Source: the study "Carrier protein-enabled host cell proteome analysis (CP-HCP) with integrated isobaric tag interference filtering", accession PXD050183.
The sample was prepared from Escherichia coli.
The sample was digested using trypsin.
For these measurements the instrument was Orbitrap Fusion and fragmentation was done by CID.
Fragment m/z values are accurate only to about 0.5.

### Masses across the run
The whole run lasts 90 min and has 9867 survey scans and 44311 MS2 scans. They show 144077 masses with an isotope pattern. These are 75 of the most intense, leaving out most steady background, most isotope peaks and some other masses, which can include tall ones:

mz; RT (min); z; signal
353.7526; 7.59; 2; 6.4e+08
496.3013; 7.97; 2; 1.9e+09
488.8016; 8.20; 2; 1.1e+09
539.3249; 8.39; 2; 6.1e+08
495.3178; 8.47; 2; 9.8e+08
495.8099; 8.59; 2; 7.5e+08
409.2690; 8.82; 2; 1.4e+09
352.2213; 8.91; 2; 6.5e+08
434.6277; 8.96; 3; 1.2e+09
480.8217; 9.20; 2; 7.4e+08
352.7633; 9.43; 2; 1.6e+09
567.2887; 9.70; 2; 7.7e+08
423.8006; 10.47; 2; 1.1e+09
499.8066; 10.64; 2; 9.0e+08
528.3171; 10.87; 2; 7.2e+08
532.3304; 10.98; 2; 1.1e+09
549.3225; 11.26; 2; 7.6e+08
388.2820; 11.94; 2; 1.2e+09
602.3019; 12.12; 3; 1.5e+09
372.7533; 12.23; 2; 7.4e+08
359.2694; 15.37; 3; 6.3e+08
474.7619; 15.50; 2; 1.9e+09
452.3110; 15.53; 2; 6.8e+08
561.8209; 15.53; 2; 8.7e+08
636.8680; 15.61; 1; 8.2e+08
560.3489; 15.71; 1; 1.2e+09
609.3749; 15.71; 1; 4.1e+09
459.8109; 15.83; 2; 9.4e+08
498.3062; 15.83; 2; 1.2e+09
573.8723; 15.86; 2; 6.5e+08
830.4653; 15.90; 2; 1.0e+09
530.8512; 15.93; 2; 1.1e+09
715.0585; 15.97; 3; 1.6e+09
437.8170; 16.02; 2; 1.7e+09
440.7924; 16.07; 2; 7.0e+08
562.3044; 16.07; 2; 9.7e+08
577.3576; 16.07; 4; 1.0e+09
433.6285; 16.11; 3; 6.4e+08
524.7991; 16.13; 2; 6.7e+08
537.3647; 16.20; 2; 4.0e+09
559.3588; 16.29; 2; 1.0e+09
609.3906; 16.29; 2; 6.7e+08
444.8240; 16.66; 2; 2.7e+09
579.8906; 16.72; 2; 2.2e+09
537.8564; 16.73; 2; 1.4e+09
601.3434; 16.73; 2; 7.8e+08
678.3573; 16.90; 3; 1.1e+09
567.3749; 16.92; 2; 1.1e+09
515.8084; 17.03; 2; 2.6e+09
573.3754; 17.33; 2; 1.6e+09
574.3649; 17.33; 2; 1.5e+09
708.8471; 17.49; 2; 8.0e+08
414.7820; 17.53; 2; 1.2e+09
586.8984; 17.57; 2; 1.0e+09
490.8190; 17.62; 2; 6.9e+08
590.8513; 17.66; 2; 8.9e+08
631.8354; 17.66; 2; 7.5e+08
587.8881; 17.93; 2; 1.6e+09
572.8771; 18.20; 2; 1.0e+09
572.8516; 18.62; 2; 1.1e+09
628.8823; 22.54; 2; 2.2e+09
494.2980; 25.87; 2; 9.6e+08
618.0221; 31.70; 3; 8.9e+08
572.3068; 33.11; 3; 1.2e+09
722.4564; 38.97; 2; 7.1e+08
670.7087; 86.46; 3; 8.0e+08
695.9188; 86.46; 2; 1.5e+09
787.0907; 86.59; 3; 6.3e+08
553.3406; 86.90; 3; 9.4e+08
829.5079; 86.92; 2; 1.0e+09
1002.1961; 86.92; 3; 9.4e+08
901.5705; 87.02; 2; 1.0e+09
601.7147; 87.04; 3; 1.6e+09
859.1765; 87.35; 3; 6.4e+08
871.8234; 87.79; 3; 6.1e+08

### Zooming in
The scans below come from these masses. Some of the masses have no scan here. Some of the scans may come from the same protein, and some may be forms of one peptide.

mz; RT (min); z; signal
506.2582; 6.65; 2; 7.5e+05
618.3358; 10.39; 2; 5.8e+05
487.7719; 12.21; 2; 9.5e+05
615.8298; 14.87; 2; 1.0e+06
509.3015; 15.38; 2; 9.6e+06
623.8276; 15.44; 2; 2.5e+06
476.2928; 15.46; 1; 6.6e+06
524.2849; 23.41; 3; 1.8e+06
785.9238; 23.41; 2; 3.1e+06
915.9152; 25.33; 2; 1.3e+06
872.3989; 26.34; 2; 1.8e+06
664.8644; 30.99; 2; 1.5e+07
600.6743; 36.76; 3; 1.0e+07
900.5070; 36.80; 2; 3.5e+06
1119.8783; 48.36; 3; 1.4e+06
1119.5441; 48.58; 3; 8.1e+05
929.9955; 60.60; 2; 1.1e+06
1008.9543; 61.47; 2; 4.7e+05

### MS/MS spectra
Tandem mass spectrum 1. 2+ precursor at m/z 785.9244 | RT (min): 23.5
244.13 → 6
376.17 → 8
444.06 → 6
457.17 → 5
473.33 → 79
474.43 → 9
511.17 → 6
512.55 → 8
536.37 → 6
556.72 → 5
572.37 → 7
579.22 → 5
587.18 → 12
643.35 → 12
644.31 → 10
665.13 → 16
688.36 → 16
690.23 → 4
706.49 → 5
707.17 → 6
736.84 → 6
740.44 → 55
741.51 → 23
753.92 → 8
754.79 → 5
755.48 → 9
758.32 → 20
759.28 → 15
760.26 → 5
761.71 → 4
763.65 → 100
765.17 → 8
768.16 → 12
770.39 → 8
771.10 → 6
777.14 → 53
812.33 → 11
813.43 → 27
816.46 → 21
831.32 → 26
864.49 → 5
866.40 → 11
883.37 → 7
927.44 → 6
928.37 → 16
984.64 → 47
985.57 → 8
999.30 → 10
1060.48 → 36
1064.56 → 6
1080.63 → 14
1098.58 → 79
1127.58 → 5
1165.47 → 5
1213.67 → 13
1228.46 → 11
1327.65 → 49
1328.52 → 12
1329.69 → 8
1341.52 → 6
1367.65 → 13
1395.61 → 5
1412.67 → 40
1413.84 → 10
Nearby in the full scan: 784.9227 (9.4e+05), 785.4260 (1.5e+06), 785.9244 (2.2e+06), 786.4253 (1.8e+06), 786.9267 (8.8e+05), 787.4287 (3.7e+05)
Labelled peaks: y1 +K[TMT6plex] (376.17), y2 +P (473.33), y3 +V (572.37), y4 +A (643.35), y5 +P (740.44), y7 +PF (984.64), y8²⁺ +Q (556.72), b5 (587.18), b7 +PF (831.32), b8 +P (928.37), b9 +A (999.30), b10 +V (1098.58), b7-H2O (813.43), precursor-H2O²⁺ (777.14), y2 isotope (474.43), y5 isotope (741.51), y7 isotope (985.57)
Assignment: VDEDQPFPAVPK[TMT6plex]
Confidence: 0.99
Next best: -

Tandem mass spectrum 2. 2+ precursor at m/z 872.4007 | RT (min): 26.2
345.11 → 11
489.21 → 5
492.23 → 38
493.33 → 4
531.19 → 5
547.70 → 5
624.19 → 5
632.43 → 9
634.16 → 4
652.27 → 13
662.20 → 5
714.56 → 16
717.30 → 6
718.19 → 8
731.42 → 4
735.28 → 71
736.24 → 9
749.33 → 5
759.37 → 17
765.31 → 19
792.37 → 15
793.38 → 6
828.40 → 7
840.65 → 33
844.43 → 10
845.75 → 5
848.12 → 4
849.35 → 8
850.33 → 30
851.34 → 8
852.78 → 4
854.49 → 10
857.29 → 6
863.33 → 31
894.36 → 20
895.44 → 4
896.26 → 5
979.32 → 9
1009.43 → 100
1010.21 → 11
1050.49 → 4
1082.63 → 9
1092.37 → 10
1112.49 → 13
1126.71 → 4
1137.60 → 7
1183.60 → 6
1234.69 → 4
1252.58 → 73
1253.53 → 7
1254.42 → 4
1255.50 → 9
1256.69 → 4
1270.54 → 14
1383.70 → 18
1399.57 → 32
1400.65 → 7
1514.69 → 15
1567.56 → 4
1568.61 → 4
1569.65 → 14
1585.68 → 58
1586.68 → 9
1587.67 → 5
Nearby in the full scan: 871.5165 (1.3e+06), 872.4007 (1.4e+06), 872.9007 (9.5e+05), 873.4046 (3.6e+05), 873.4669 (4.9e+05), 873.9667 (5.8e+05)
Labelled peaks: y3 +MWR (492.23), y5 +QD (735.28), y6 +D (850.33), y7 +E (979.32), y8 +L (1092.37), y9 +Y (1255.50), y11 +GS (1399.57), b1 +[TMT6plex]-D (345.11), b3 +GS (489.21), b4 +Y (652.27), b5 +L (765.31), b6 +E (894.36), b7 +D (1009.43), b8 +Q (1137.60), b9 +D (1252.58), b10 +M (1383.70), b11 +W (1569.65), y5-H2O (717.30), y5-NH3 (718.19), b4-H2O (634.16), a4 (624.19), precursor-H2O²⁺ (863.33), y3 isotope (493.33), y5 isotope (736.24), y6 isotope (851.34), b6 isotope (895.44), b9 isotope (1253.53), y9 isotope (1256.69), y11 isotope (1400.65)
Assignment: [TMT6plex]-DGSYLEDQDMWR
Confidence: 0.99
Next best: -

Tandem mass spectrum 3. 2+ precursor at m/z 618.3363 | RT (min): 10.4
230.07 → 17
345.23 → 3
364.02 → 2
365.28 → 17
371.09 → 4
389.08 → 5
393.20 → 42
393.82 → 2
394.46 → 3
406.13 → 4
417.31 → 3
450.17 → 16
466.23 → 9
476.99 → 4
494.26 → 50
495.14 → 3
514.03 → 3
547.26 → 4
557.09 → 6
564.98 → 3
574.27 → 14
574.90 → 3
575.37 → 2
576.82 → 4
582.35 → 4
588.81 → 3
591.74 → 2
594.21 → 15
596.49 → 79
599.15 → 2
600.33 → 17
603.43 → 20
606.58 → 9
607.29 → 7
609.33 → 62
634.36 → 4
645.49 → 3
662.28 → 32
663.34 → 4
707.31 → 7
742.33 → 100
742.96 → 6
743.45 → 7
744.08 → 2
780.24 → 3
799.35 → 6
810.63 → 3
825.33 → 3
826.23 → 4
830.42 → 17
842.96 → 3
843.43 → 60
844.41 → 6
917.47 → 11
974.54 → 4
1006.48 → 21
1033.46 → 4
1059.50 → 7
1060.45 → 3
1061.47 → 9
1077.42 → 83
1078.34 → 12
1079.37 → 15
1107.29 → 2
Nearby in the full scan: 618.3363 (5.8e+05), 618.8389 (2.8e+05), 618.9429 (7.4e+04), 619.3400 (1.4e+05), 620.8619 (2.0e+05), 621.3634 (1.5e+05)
Labelled peaks: y4 (406.13), y6 +PA (574.27), y8 +PA (742.33), y9 +T (843.43), b1 +[TMT6plex]-Y (393.20), b2 +T (494.26), b4 +PA (662.28), b6 +PA (830.42), b7 +S (917.47), b8 +G (974.54), b9 +S (1061.47), y4-NH3 (389.08), y5-H2O²⁺ (230.07), y9-H2O (825.33), a1 (365.28), a2 (466.23), a4 (634.36), precursor-H2O²⁺ (609.33), b2 isotope (495.14), b4 isotope (663.34), y9 isotope (844.41)
Assignment: [TMT6plex]-YTPAPASGSR
Confidence: 0.99
Next best: -

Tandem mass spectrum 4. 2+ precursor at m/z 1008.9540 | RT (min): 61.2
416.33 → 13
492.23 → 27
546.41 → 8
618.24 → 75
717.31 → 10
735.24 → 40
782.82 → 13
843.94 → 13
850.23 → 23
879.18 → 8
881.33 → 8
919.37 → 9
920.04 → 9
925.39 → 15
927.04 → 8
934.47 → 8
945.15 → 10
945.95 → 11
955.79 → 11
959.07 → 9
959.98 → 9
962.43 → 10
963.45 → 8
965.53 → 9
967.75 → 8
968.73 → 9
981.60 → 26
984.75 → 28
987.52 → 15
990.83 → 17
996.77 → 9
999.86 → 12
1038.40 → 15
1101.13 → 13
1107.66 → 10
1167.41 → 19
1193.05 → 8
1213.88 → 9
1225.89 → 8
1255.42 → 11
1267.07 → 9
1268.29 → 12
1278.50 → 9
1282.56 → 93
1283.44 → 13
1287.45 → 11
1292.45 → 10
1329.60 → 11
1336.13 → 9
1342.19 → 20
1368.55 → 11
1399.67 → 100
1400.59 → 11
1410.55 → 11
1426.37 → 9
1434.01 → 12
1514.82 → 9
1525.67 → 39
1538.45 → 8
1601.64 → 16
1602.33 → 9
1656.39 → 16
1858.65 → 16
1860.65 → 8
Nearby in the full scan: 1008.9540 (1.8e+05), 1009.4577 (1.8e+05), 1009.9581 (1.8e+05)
Relative to scan 2, the neutral mass is about 273.11 Da heavier. The peaks in common include scan 2's y3, y5, y6, y9 and y11. Shifted by that mass: scan 2's b1 to 618.24 (b3 here), b4 to 925.39 (b6 here), b5 to 1038.40 (b7 here), b6 to 1167.41 (b8 here), b7 to 1282.56 (b9 here).
Labelled peaks: y3 +MWR (492.23), y5 +QD (735.24), y6 +D (850.23), y9 +YLE (1255.42), y11 +GS (1399.67), y12 +D (1514.82), y13 +S (1601.64), b1 +[TMT6plex]-W (416.33), b3 +SD (618.24), b6 +GSY (925.39), b7 +L (1038.40), b8 +E (1167.41), b9 +D (1282.56), b10 +Q (1410.55), b11 +D (1525.67), y5-H2O (717.31), precursor-H2O²⁺ (999.86), b9 isotope (1283.44), y11 isotope (1400.59)
Assignment: [TMT6plex]-WSDGSYLEDQDMWR
Confidence: 0.99
Next best: -

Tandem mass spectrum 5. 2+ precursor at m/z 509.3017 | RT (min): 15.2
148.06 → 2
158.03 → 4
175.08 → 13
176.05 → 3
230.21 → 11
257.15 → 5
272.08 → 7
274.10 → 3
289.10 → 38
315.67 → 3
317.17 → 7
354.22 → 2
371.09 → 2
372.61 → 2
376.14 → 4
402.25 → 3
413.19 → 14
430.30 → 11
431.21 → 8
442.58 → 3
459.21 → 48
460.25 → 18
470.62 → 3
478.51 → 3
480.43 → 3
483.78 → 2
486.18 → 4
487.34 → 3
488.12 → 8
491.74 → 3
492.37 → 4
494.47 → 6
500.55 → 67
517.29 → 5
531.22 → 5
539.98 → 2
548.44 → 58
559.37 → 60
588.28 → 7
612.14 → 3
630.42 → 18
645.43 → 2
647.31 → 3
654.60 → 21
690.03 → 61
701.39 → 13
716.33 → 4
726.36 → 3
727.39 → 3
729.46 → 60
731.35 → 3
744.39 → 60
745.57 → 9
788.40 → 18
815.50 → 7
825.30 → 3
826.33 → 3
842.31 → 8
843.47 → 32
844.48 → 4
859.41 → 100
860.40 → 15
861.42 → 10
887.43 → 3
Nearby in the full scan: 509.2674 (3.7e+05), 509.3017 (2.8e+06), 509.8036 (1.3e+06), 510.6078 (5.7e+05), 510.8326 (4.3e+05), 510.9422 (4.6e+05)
Labelled peaks: y1 +R (175.08), y2 +V (274.10), y4 +AN (459.21), y4²⁺ (230.21), y5 +E (588.28), y6 +L (701.39), b1 +[TMT6plex]-S (317.17), b2 +L (430.30), b3 +E (559.37), b4 +A (630.42), b5 +N (744.39), b6 +V (843.47), y2-NH3 (257.15), b5-H2O (726.36), b5-NH3 (727.39), a1 (289.10), a2 (402.25), a6 (815.50), precursor-H2O²⁺ (500.55), y4 isotope (460.25), b5 isotope (745.57), b6 isotope (844.48)
Assignment: [TMT6plex]-SLEANVR
Confidence: 0.99
Next best: -

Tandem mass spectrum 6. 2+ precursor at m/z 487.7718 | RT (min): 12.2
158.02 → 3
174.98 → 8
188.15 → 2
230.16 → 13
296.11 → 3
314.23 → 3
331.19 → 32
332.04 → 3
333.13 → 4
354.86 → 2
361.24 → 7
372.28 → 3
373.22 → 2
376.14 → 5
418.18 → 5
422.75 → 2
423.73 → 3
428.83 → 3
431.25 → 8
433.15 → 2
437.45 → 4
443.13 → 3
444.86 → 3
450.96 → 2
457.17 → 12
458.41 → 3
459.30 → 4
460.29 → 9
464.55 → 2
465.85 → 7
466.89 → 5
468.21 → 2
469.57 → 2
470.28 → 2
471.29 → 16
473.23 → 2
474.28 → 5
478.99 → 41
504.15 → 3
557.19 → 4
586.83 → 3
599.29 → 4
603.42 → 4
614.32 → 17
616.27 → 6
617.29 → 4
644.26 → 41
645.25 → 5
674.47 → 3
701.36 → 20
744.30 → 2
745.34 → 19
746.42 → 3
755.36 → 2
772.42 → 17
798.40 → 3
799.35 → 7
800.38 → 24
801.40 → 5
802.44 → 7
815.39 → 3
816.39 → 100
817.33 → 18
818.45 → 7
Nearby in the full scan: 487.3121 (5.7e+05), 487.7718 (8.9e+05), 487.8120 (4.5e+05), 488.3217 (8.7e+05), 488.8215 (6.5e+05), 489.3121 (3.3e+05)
Labelled peaks: y1 +R (174.98), y3 +GV (331.19), y4 +E (460.29), y6 +GP (614.32), b1 +[TMT6plex]-M (361.24), b2 +G (418.18), b4 +PE (644.26), b5 +G (701.36), b6 +V (800.38), a1 (333.13), a4 (616.27), a6 (772.42), precursor-H2O²⁺ (478.99), b4 isotope (645.25), b6 isotope (801.40)
Assignment: [TMT6plex]-MGPEGVR
Confidence: 0.99
Next best: -

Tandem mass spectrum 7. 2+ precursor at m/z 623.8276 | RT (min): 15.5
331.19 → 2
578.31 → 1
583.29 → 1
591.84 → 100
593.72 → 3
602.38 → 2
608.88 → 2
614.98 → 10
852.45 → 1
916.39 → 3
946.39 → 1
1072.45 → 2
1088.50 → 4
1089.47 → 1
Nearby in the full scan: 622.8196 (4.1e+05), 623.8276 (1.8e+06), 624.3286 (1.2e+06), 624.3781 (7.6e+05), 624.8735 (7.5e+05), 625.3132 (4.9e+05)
Compared with scan 6, the neutral mass is about 272.11 Da heavier. Shared peaks include that scan's y3. Moved by the same mass: that scan's b4 to 916.39 (b7 here), b6 to 1072.45 (b9 here).
Labelled peaks: y3 +GVR (331.19), b7 (916.39), b9 +GV (1072.45), precursor-H2O²⁺ (614.98)
Assignment: [TMT6plex]-ANAM[Oxidation]GPEGVR
Confidence: 0.85
Next best: -

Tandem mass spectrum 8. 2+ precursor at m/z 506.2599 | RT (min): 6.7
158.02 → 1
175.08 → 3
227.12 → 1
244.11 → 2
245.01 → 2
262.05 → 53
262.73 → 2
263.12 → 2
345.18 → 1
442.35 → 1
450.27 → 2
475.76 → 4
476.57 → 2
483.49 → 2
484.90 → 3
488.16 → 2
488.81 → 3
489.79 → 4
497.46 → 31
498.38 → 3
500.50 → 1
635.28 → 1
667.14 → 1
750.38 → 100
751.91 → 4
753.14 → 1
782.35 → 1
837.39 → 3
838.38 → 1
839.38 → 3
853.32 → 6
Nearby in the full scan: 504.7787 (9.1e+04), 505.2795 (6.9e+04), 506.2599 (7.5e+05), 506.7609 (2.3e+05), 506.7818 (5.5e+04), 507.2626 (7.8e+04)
Labelled peaks: y1 +R (175.08), y2 +S (262.05), b5 (750.38), b6 +S (837.39), precursor-H2O²⁺ (497.46), b6 isotope (838.38)
Assignment: [TMT6plex]-GYGQDSR
Confidence: 0.95
Next best: -

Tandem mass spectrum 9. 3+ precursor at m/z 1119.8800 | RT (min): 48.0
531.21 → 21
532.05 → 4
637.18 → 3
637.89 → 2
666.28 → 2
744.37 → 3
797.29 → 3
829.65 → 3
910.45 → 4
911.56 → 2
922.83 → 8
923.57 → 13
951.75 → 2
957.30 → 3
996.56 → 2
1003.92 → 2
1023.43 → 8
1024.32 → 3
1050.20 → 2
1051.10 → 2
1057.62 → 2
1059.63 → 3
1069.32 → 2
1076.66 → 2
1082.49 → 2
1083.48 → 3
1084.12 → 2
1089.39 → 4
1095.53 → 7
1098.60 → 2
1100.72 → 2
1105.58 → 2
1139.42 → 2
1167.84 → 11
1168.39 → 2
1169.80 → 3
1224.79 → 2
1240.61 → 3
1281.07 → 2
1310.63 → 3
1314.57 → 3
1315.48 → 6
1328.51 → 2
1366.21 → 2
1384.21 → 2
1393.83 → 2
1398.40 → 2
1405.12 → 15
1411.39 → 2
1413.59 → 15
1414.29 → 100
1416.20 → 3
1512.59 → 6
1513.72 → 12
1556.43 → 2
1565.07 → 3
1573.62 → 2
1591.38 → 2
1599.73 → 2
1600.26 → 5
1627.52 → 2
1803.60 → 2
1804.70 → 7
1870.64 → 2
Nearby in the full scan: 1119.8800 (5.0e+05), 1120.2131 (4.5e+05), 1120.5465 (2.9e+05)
Labelled peaks: y5 (637.18), y6 +C[Carbamidomethyl] (797.29), y7 +I (910.45), y8 +I (1023.43), y11 +ATD (1310.63), y13 +TT (1512.59), y26²⁺ (1413.59), b3 +[TMT6plex]-SVD (531.21), b11²⁺ (744.37), b16²⁺ (922.83), b19²⁺ +TTA (1059.63), b21²⁺ +TD (1167.84), b27²⁺ (1556.43), y26-NH3²⁺ or y26-H2O²⁺ (1405.12), b3 isotope (532.05), y7 isotope (911.56), y8 isotope (1024.32)
Assignment: [TMT6plex]-SVDPSRPVQYEGGGADTTATDIIC[Carbamidomethyl]PMYAR with an M+1 precursor
Confidence: 0.98
Next best: -

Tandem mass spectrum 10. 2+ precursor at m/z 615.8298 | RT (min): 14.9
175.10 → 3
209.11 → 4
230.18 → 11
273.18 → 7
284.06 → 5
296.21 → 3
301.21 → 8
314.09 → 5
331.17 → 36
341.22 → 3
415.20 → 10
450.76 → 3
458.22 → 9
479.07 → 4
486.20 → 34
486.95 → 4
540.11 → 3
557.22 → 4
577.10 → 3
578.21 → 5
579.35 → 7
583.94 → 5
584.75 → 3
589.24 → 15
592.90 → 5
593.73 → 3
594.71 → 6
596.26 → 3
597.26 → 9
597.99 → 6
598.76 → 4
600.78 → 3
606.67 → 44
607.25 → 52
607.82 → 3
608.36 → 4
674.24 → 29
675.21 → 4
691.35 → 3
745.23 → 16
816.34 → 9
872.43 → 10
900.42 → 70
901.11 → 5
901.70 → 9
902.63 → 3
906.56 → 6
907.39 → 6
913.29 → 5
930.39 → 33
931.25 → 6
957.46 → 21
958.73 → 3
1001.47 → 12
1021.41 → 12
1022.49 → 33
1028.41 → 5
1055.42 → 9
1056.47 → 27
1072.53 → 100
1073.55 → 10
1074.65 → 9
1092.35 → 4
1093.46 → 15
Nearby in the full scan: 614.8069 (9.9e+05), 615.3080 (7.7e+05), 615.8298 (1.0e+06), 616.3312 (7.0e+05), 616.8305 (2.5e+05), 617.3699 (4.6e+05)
Against scan 7, this peptide measures about 16.00 Da lighter. The peaks in common include scan 7's y3. Shifted by that mass: that scan's b7 to 900.42, b9 to 1056.47.
Labelled peaks: y1 +R (175.10), y3 +GV (331.17), y5 +PE (557.22), y7 +MG (745.23), y8 +A (816.34), y9 +N (930.39), b1 +[TMT6plex]-A (301.21), b2 +N (415.20), b3 +A (486.20), b5 +MG (674.24), b7 +PE (900.42), b8 +G (957.46), b9 +V (1056.47), y3-NH3 (314.09), y6-H2O (596.26), y6-NH3 (597.26), y9-NH3 (913.29), a1 (273.18), a3 (458.22), a4 (589.24), a7 (872.43), precursor-H2O²⁺ (607.25), b5 isotope (675.21), y9 isotope (931.25)
Assignment: [TMT6plex]-ANAMGPEGVR
Confidence: 0.99
Next best: -

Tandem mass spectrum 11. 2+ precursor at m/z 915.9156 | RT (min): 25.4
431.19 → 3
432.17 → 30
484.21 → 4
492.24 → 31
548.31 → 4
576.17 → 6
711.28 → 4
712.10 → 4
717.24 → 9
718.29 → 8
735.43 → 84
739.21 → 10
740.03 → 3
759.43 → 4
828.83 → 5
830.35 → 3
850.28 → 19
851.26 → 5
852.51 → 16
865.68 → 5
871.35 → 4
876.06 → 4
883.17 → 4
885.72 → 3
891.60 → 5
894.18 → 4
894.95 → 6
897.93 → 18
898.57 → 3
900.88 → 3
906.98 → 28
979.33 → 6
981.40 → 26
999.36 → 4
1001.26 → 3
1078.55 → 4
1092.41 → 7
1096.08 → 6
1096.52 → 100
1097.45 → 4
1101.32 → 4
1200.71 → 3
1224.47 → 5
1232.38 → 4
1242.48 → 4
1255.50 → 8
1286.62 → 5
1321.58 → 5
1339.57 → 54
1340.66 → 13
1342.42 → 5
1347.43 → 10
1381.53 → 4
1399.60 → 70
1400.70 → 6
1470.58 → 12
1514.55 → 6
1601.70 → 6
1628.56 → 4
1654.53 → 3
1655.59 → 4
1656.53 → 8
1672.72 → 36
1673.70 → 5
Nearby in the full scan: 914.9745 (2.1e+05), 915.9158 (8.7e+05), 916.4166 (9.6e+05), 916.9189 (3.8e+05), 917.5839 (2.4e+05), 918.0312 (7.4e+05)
Relative to scan 2, the neutral mass is about 87.03 Da heavier. Shared peaks include scan 2's y3, y5, y6, y7, y8, y9 and y11. Moved by the same mass: that scan's b1 to 432.17 (b2 here), b3 to 576.17 (b4 here), b4 to 739.21 (b5 here), b5 to 852.51 (b6 here), b6 to 981.40 (b7 here).
Labelled peaks: y3 +MWR (492.24), y5 +QD (735.43), y6 +D (850.28), y7 +E (979.33), y8 +L (1092.41), y9 +Y (1255.50), y10 +S (1342.42), y11 +G (1399.60), y12 +D (1514.55), b2 +[TMT6plex]-SD (432.17), b4 +GS (576.17), b5 +Y (739.21), b6 +L (852.51), b7 +E (981.40), b8 +D (1096.52), b9 +Q (1224.47), b10 +D (1339.57), b11 +M (1470.58), b12 +W (1656.53), y5-H2O (717.24), y11-H2O (1381.53), b8-H2O (1078.55), b10-H2O (1321.58), a4 (548.31), a5 (711.28), precursor-H2O²⁺ (906.98), b5 isotope (740.03), y6 isotope (851.26), b8 isotope (1097.45), b10 isotope (1340.66), y11 isotope (1400.70)
Assignment: [TMT6plex]-SDGSYLEDQDMWR
Confidence: 0.99
Next best: -

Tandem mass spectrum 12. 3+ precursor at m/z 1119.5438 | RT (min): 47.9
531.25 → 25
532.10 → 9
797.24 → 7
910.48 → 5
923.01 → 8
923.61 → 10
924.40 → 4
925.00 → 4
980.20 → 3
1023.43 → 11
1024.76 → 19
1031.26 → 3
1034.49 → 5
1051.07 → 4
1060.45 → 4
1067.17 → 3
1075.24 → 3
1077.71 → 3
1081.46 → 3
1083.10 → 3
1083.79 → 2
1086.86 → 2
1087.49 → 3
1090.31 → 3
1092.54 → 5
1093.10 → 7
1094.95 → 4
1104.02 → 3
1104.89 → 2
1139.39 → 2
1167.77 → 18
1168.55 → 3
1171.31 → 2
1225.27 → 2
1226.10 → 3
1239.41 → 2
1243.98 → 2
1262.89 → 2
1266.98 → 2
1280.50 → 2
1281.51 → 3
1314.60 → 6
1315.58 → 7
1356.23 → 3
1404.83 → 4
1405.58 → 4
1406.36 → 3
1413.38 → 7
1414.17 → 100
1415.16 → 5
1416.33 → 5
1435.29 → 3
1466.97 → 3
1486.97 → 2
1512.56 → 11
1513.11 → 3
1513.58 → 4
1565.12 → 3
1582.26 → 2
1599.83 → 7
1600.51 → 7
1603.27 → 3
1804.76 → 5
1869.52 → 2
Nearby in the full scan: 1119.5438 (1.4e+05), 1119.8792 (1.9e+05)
Labelled peaks: y6 (797.24), y8 +II (1023.43), y13 (1512.56), y20²⁺ (1081.46), b3 +[TMT6plex]-SVD (531.25), b16²⁺ (923.01), b21²⁺ (1167.77), b23²⁺ +II (1280.50), b3 isotope (532.10)
Assignment: [TMT6plex]-SVDPSRPVQYEGGGADTTATDIIC[Carbamidomethyl]PMYAR
Confidence: 0.90
Next best: -

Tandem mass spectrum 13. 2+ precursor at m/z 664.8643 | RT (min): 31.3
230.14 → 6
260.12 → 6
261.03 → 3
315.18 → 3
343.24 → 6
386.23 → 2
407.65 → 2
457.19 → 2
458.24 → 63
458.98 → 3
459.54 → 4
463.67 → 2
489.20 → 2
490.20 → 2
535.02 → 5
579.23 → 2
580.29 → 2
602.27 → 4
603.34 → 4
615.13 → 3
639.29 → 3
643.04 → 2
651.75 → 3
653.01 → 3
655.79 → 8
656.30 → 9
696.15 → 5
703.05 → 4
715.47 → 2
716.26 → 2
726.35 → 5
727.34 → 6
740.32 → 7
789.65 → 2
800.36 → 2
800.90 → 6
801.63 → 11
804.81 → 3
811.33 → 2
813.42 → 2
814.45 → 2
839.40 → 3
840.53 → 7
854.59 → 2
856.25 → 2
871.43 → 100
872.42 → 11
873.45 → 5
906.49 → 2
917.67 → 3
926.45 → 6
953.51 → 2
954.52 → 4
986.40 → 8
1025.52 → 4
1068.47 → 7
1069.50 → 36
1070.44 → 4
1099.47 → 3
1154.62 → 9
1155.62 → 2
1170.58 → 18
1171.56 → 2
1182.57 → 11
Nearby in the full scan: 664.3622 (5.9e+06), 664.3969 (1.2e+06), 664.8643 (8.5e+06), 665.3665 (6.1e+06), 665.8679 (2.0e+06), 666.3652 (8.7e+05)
Labelled peaks: y7 (871.43), y8 +D (986.40), b1 +[TMT6plex]-I (343.24), b2 +D (458.24), b5 +PNA (740.32), b6 +W (926.45), b7 +V (1025.52), b8 +E (1154.62), a1 (315.18), precursor-H2O²⁺ (655.79), y7 isotope (872.42), b8 isotope (1155.62)
Assignment: [TMT6plex]-IDPNAWVER
Confidence: 0.80
Next best: -

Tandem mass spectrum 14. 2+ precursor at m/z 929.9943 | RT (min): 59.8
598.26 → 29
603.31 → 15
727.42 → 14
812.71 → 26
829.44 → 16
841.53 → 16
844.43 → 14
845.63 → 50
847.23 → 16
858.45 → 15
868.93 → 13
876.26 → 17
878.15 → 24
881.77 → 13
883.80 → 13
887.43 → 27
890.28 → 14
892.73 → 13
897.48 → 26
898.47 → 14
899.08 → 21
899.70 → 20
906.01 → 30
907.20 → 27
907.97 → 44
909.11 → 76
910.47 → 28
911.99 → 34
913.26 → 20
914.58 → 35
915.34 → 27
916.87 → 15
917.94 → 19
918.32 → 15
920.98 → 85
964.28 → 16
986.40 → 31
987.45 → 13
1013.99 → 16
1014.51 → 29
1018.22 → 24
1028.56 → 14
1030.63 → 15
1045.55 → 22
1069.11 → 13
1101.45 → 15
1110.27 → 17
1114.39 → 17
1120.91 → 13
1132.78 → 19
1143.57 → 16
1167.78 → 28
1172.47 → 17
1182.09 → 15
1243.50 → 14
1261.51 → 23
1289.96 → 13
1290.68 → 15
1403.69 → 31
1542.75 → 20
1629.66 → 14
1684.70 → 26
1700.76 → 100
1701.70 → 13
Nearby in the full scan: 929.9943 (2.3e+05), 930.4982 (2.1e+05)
Labelled peaks: y4 (598.26), y5 +E (727.42), y8 +VTS (1014.51), y9 +E (1143.57), y13 (1542.75), b4 (603.31), b6 +IE (845.63), b8 +VT (1045.55), b10 +SE (1261.51), b13 +YLF (1684.70), b8-NH3 (1028.56), b9-H2O (1114.39), b10-H2O (1243.50), precursor-H2O²⁺ (920.98)
Assignment: [TMT6plex]-SGQTIEVTSEYLFR
Confidence: 0.99
Next best: -

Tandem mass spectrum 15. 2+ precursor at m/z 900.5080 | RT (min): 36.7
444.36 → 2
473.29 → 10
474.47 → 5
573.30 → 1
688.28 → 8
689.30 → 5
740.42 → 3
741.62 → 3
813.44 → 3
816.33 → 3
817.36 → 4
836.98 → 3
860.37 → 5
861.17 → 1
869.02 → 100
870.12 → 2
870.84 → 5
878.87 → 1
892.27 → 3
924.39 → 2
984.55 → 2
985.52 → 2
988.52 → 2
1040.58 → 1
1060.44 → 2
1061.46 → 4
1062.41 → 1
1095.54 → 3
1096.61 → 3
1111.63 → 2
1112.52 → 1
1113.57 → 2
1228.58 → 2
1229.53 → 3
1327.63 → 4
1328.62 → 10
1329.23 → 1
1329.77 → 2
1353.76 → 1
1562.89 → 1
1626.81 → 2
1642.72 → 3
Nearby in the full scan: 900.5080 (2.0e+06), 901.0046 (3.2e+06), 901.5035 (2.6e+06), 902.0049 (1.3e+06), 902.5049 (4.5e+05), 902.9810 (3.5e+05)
Relative to scan 1, the neutral mass is about 229.17 Da heavier. The peaks in common include scan 1's y2 and y5. Shifted by that mass: scan 1's b5 to 816.33, b7 to 1060.44, b9 to 1228.58, b10 to 1327.63.
Labelled peaks: y2 +PK[TMT6plex] (473.29), y5 +PAV (740.42), b3 +[TMT6plex]-VDE (573.30), b4 +D (688.28), b5 +Q (816.33), b7 +PF (1060.44), b9 +PA (1228.58), b10 +V (1327.63), y8-NH3 (1095.54), y2 isotope (474.47)
Assignment: [TMT6plex]-VDEDQPFPAVPK[TMT6plex]
Confidence: 0.99
Next best: -

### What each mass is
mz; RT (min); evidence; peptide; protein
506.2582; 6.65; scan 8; [TMT6plex]-GYGQDSR; lacZ
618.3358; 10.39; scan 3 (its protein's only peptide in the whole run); [TMT6plex]-YTPAPASGSR; mutL (rests on one peptide)
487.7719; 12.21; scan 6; [TMT6plex]-MGPEGVR; fabI
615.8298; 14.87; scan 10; [TMT6plex]-ANAMGPEGVR; fabI
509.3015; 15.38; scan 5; [TMT6plex]-SLEANVR; fabI
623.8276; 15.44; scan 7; [TMT6plex]-ANAM[Oxidation]GPEGVR; fabI
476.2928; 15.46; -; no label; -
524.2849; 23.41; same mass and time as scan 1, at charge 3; VDEDQPFPAVPK[TMT6plex]; lacZ
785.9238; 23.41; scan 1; VDEDQPFPAVPK[TMT6plex]; lacZ
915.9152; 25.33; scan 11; [TMT6plex]-SDGSYLEDQDMWR; lacZ
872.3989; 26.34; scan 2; [TMT6plex]-DGSYLEDQDMWR; lacZ
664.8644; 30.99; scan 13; [TMT6plex]-IDPNAWVER (uncertain); lacZ, if the peptide is right
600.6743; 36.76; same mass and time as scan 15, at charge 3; [TMT6plex]-VDEDQPFPAVPK[TMT6plex]; lacZ
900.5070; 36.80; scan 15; [TMT6plex]-VDEDQPFPAVPK[TMT6plex]; lacZ
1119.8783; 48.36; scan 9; [TMT6plex]-SVDPSRPVQYEGGGADTTATDIIC[Carbamidomethyl]PMYAR with an M+1 precursor; lacZ
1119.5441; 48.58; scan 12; [TMT6plex]-SVDPSRPVQYEGGGADTTATDIIC[Carbamidomethyl]PMYAR; lacZ
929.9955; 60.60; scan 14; [TMT6plex]-SGQTIEVTSEYLFR; lacZ
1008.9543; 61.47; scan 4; [TMT6plex]-WSDGSYLEDQDMWR; lacZ

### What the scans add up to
- Scans 1, 2, 4, 8, 9, 11, 12, 14 and 15: 7 peptides of Beta-galactosidase (lacZ, P00722). These scans cover residues 161-167, 192-205, 478-518 and 633-646 of its 1024 residues. Scan 13 may belong here too.
- Scans 5, 6, 7 and 10: 3 peptides of Enoyl-[acyl-carrier-protein] reductase [NADH] FabI (fabI, P0AEK5). These scans cover residues 165-171 and 174-183 of its 262 residues.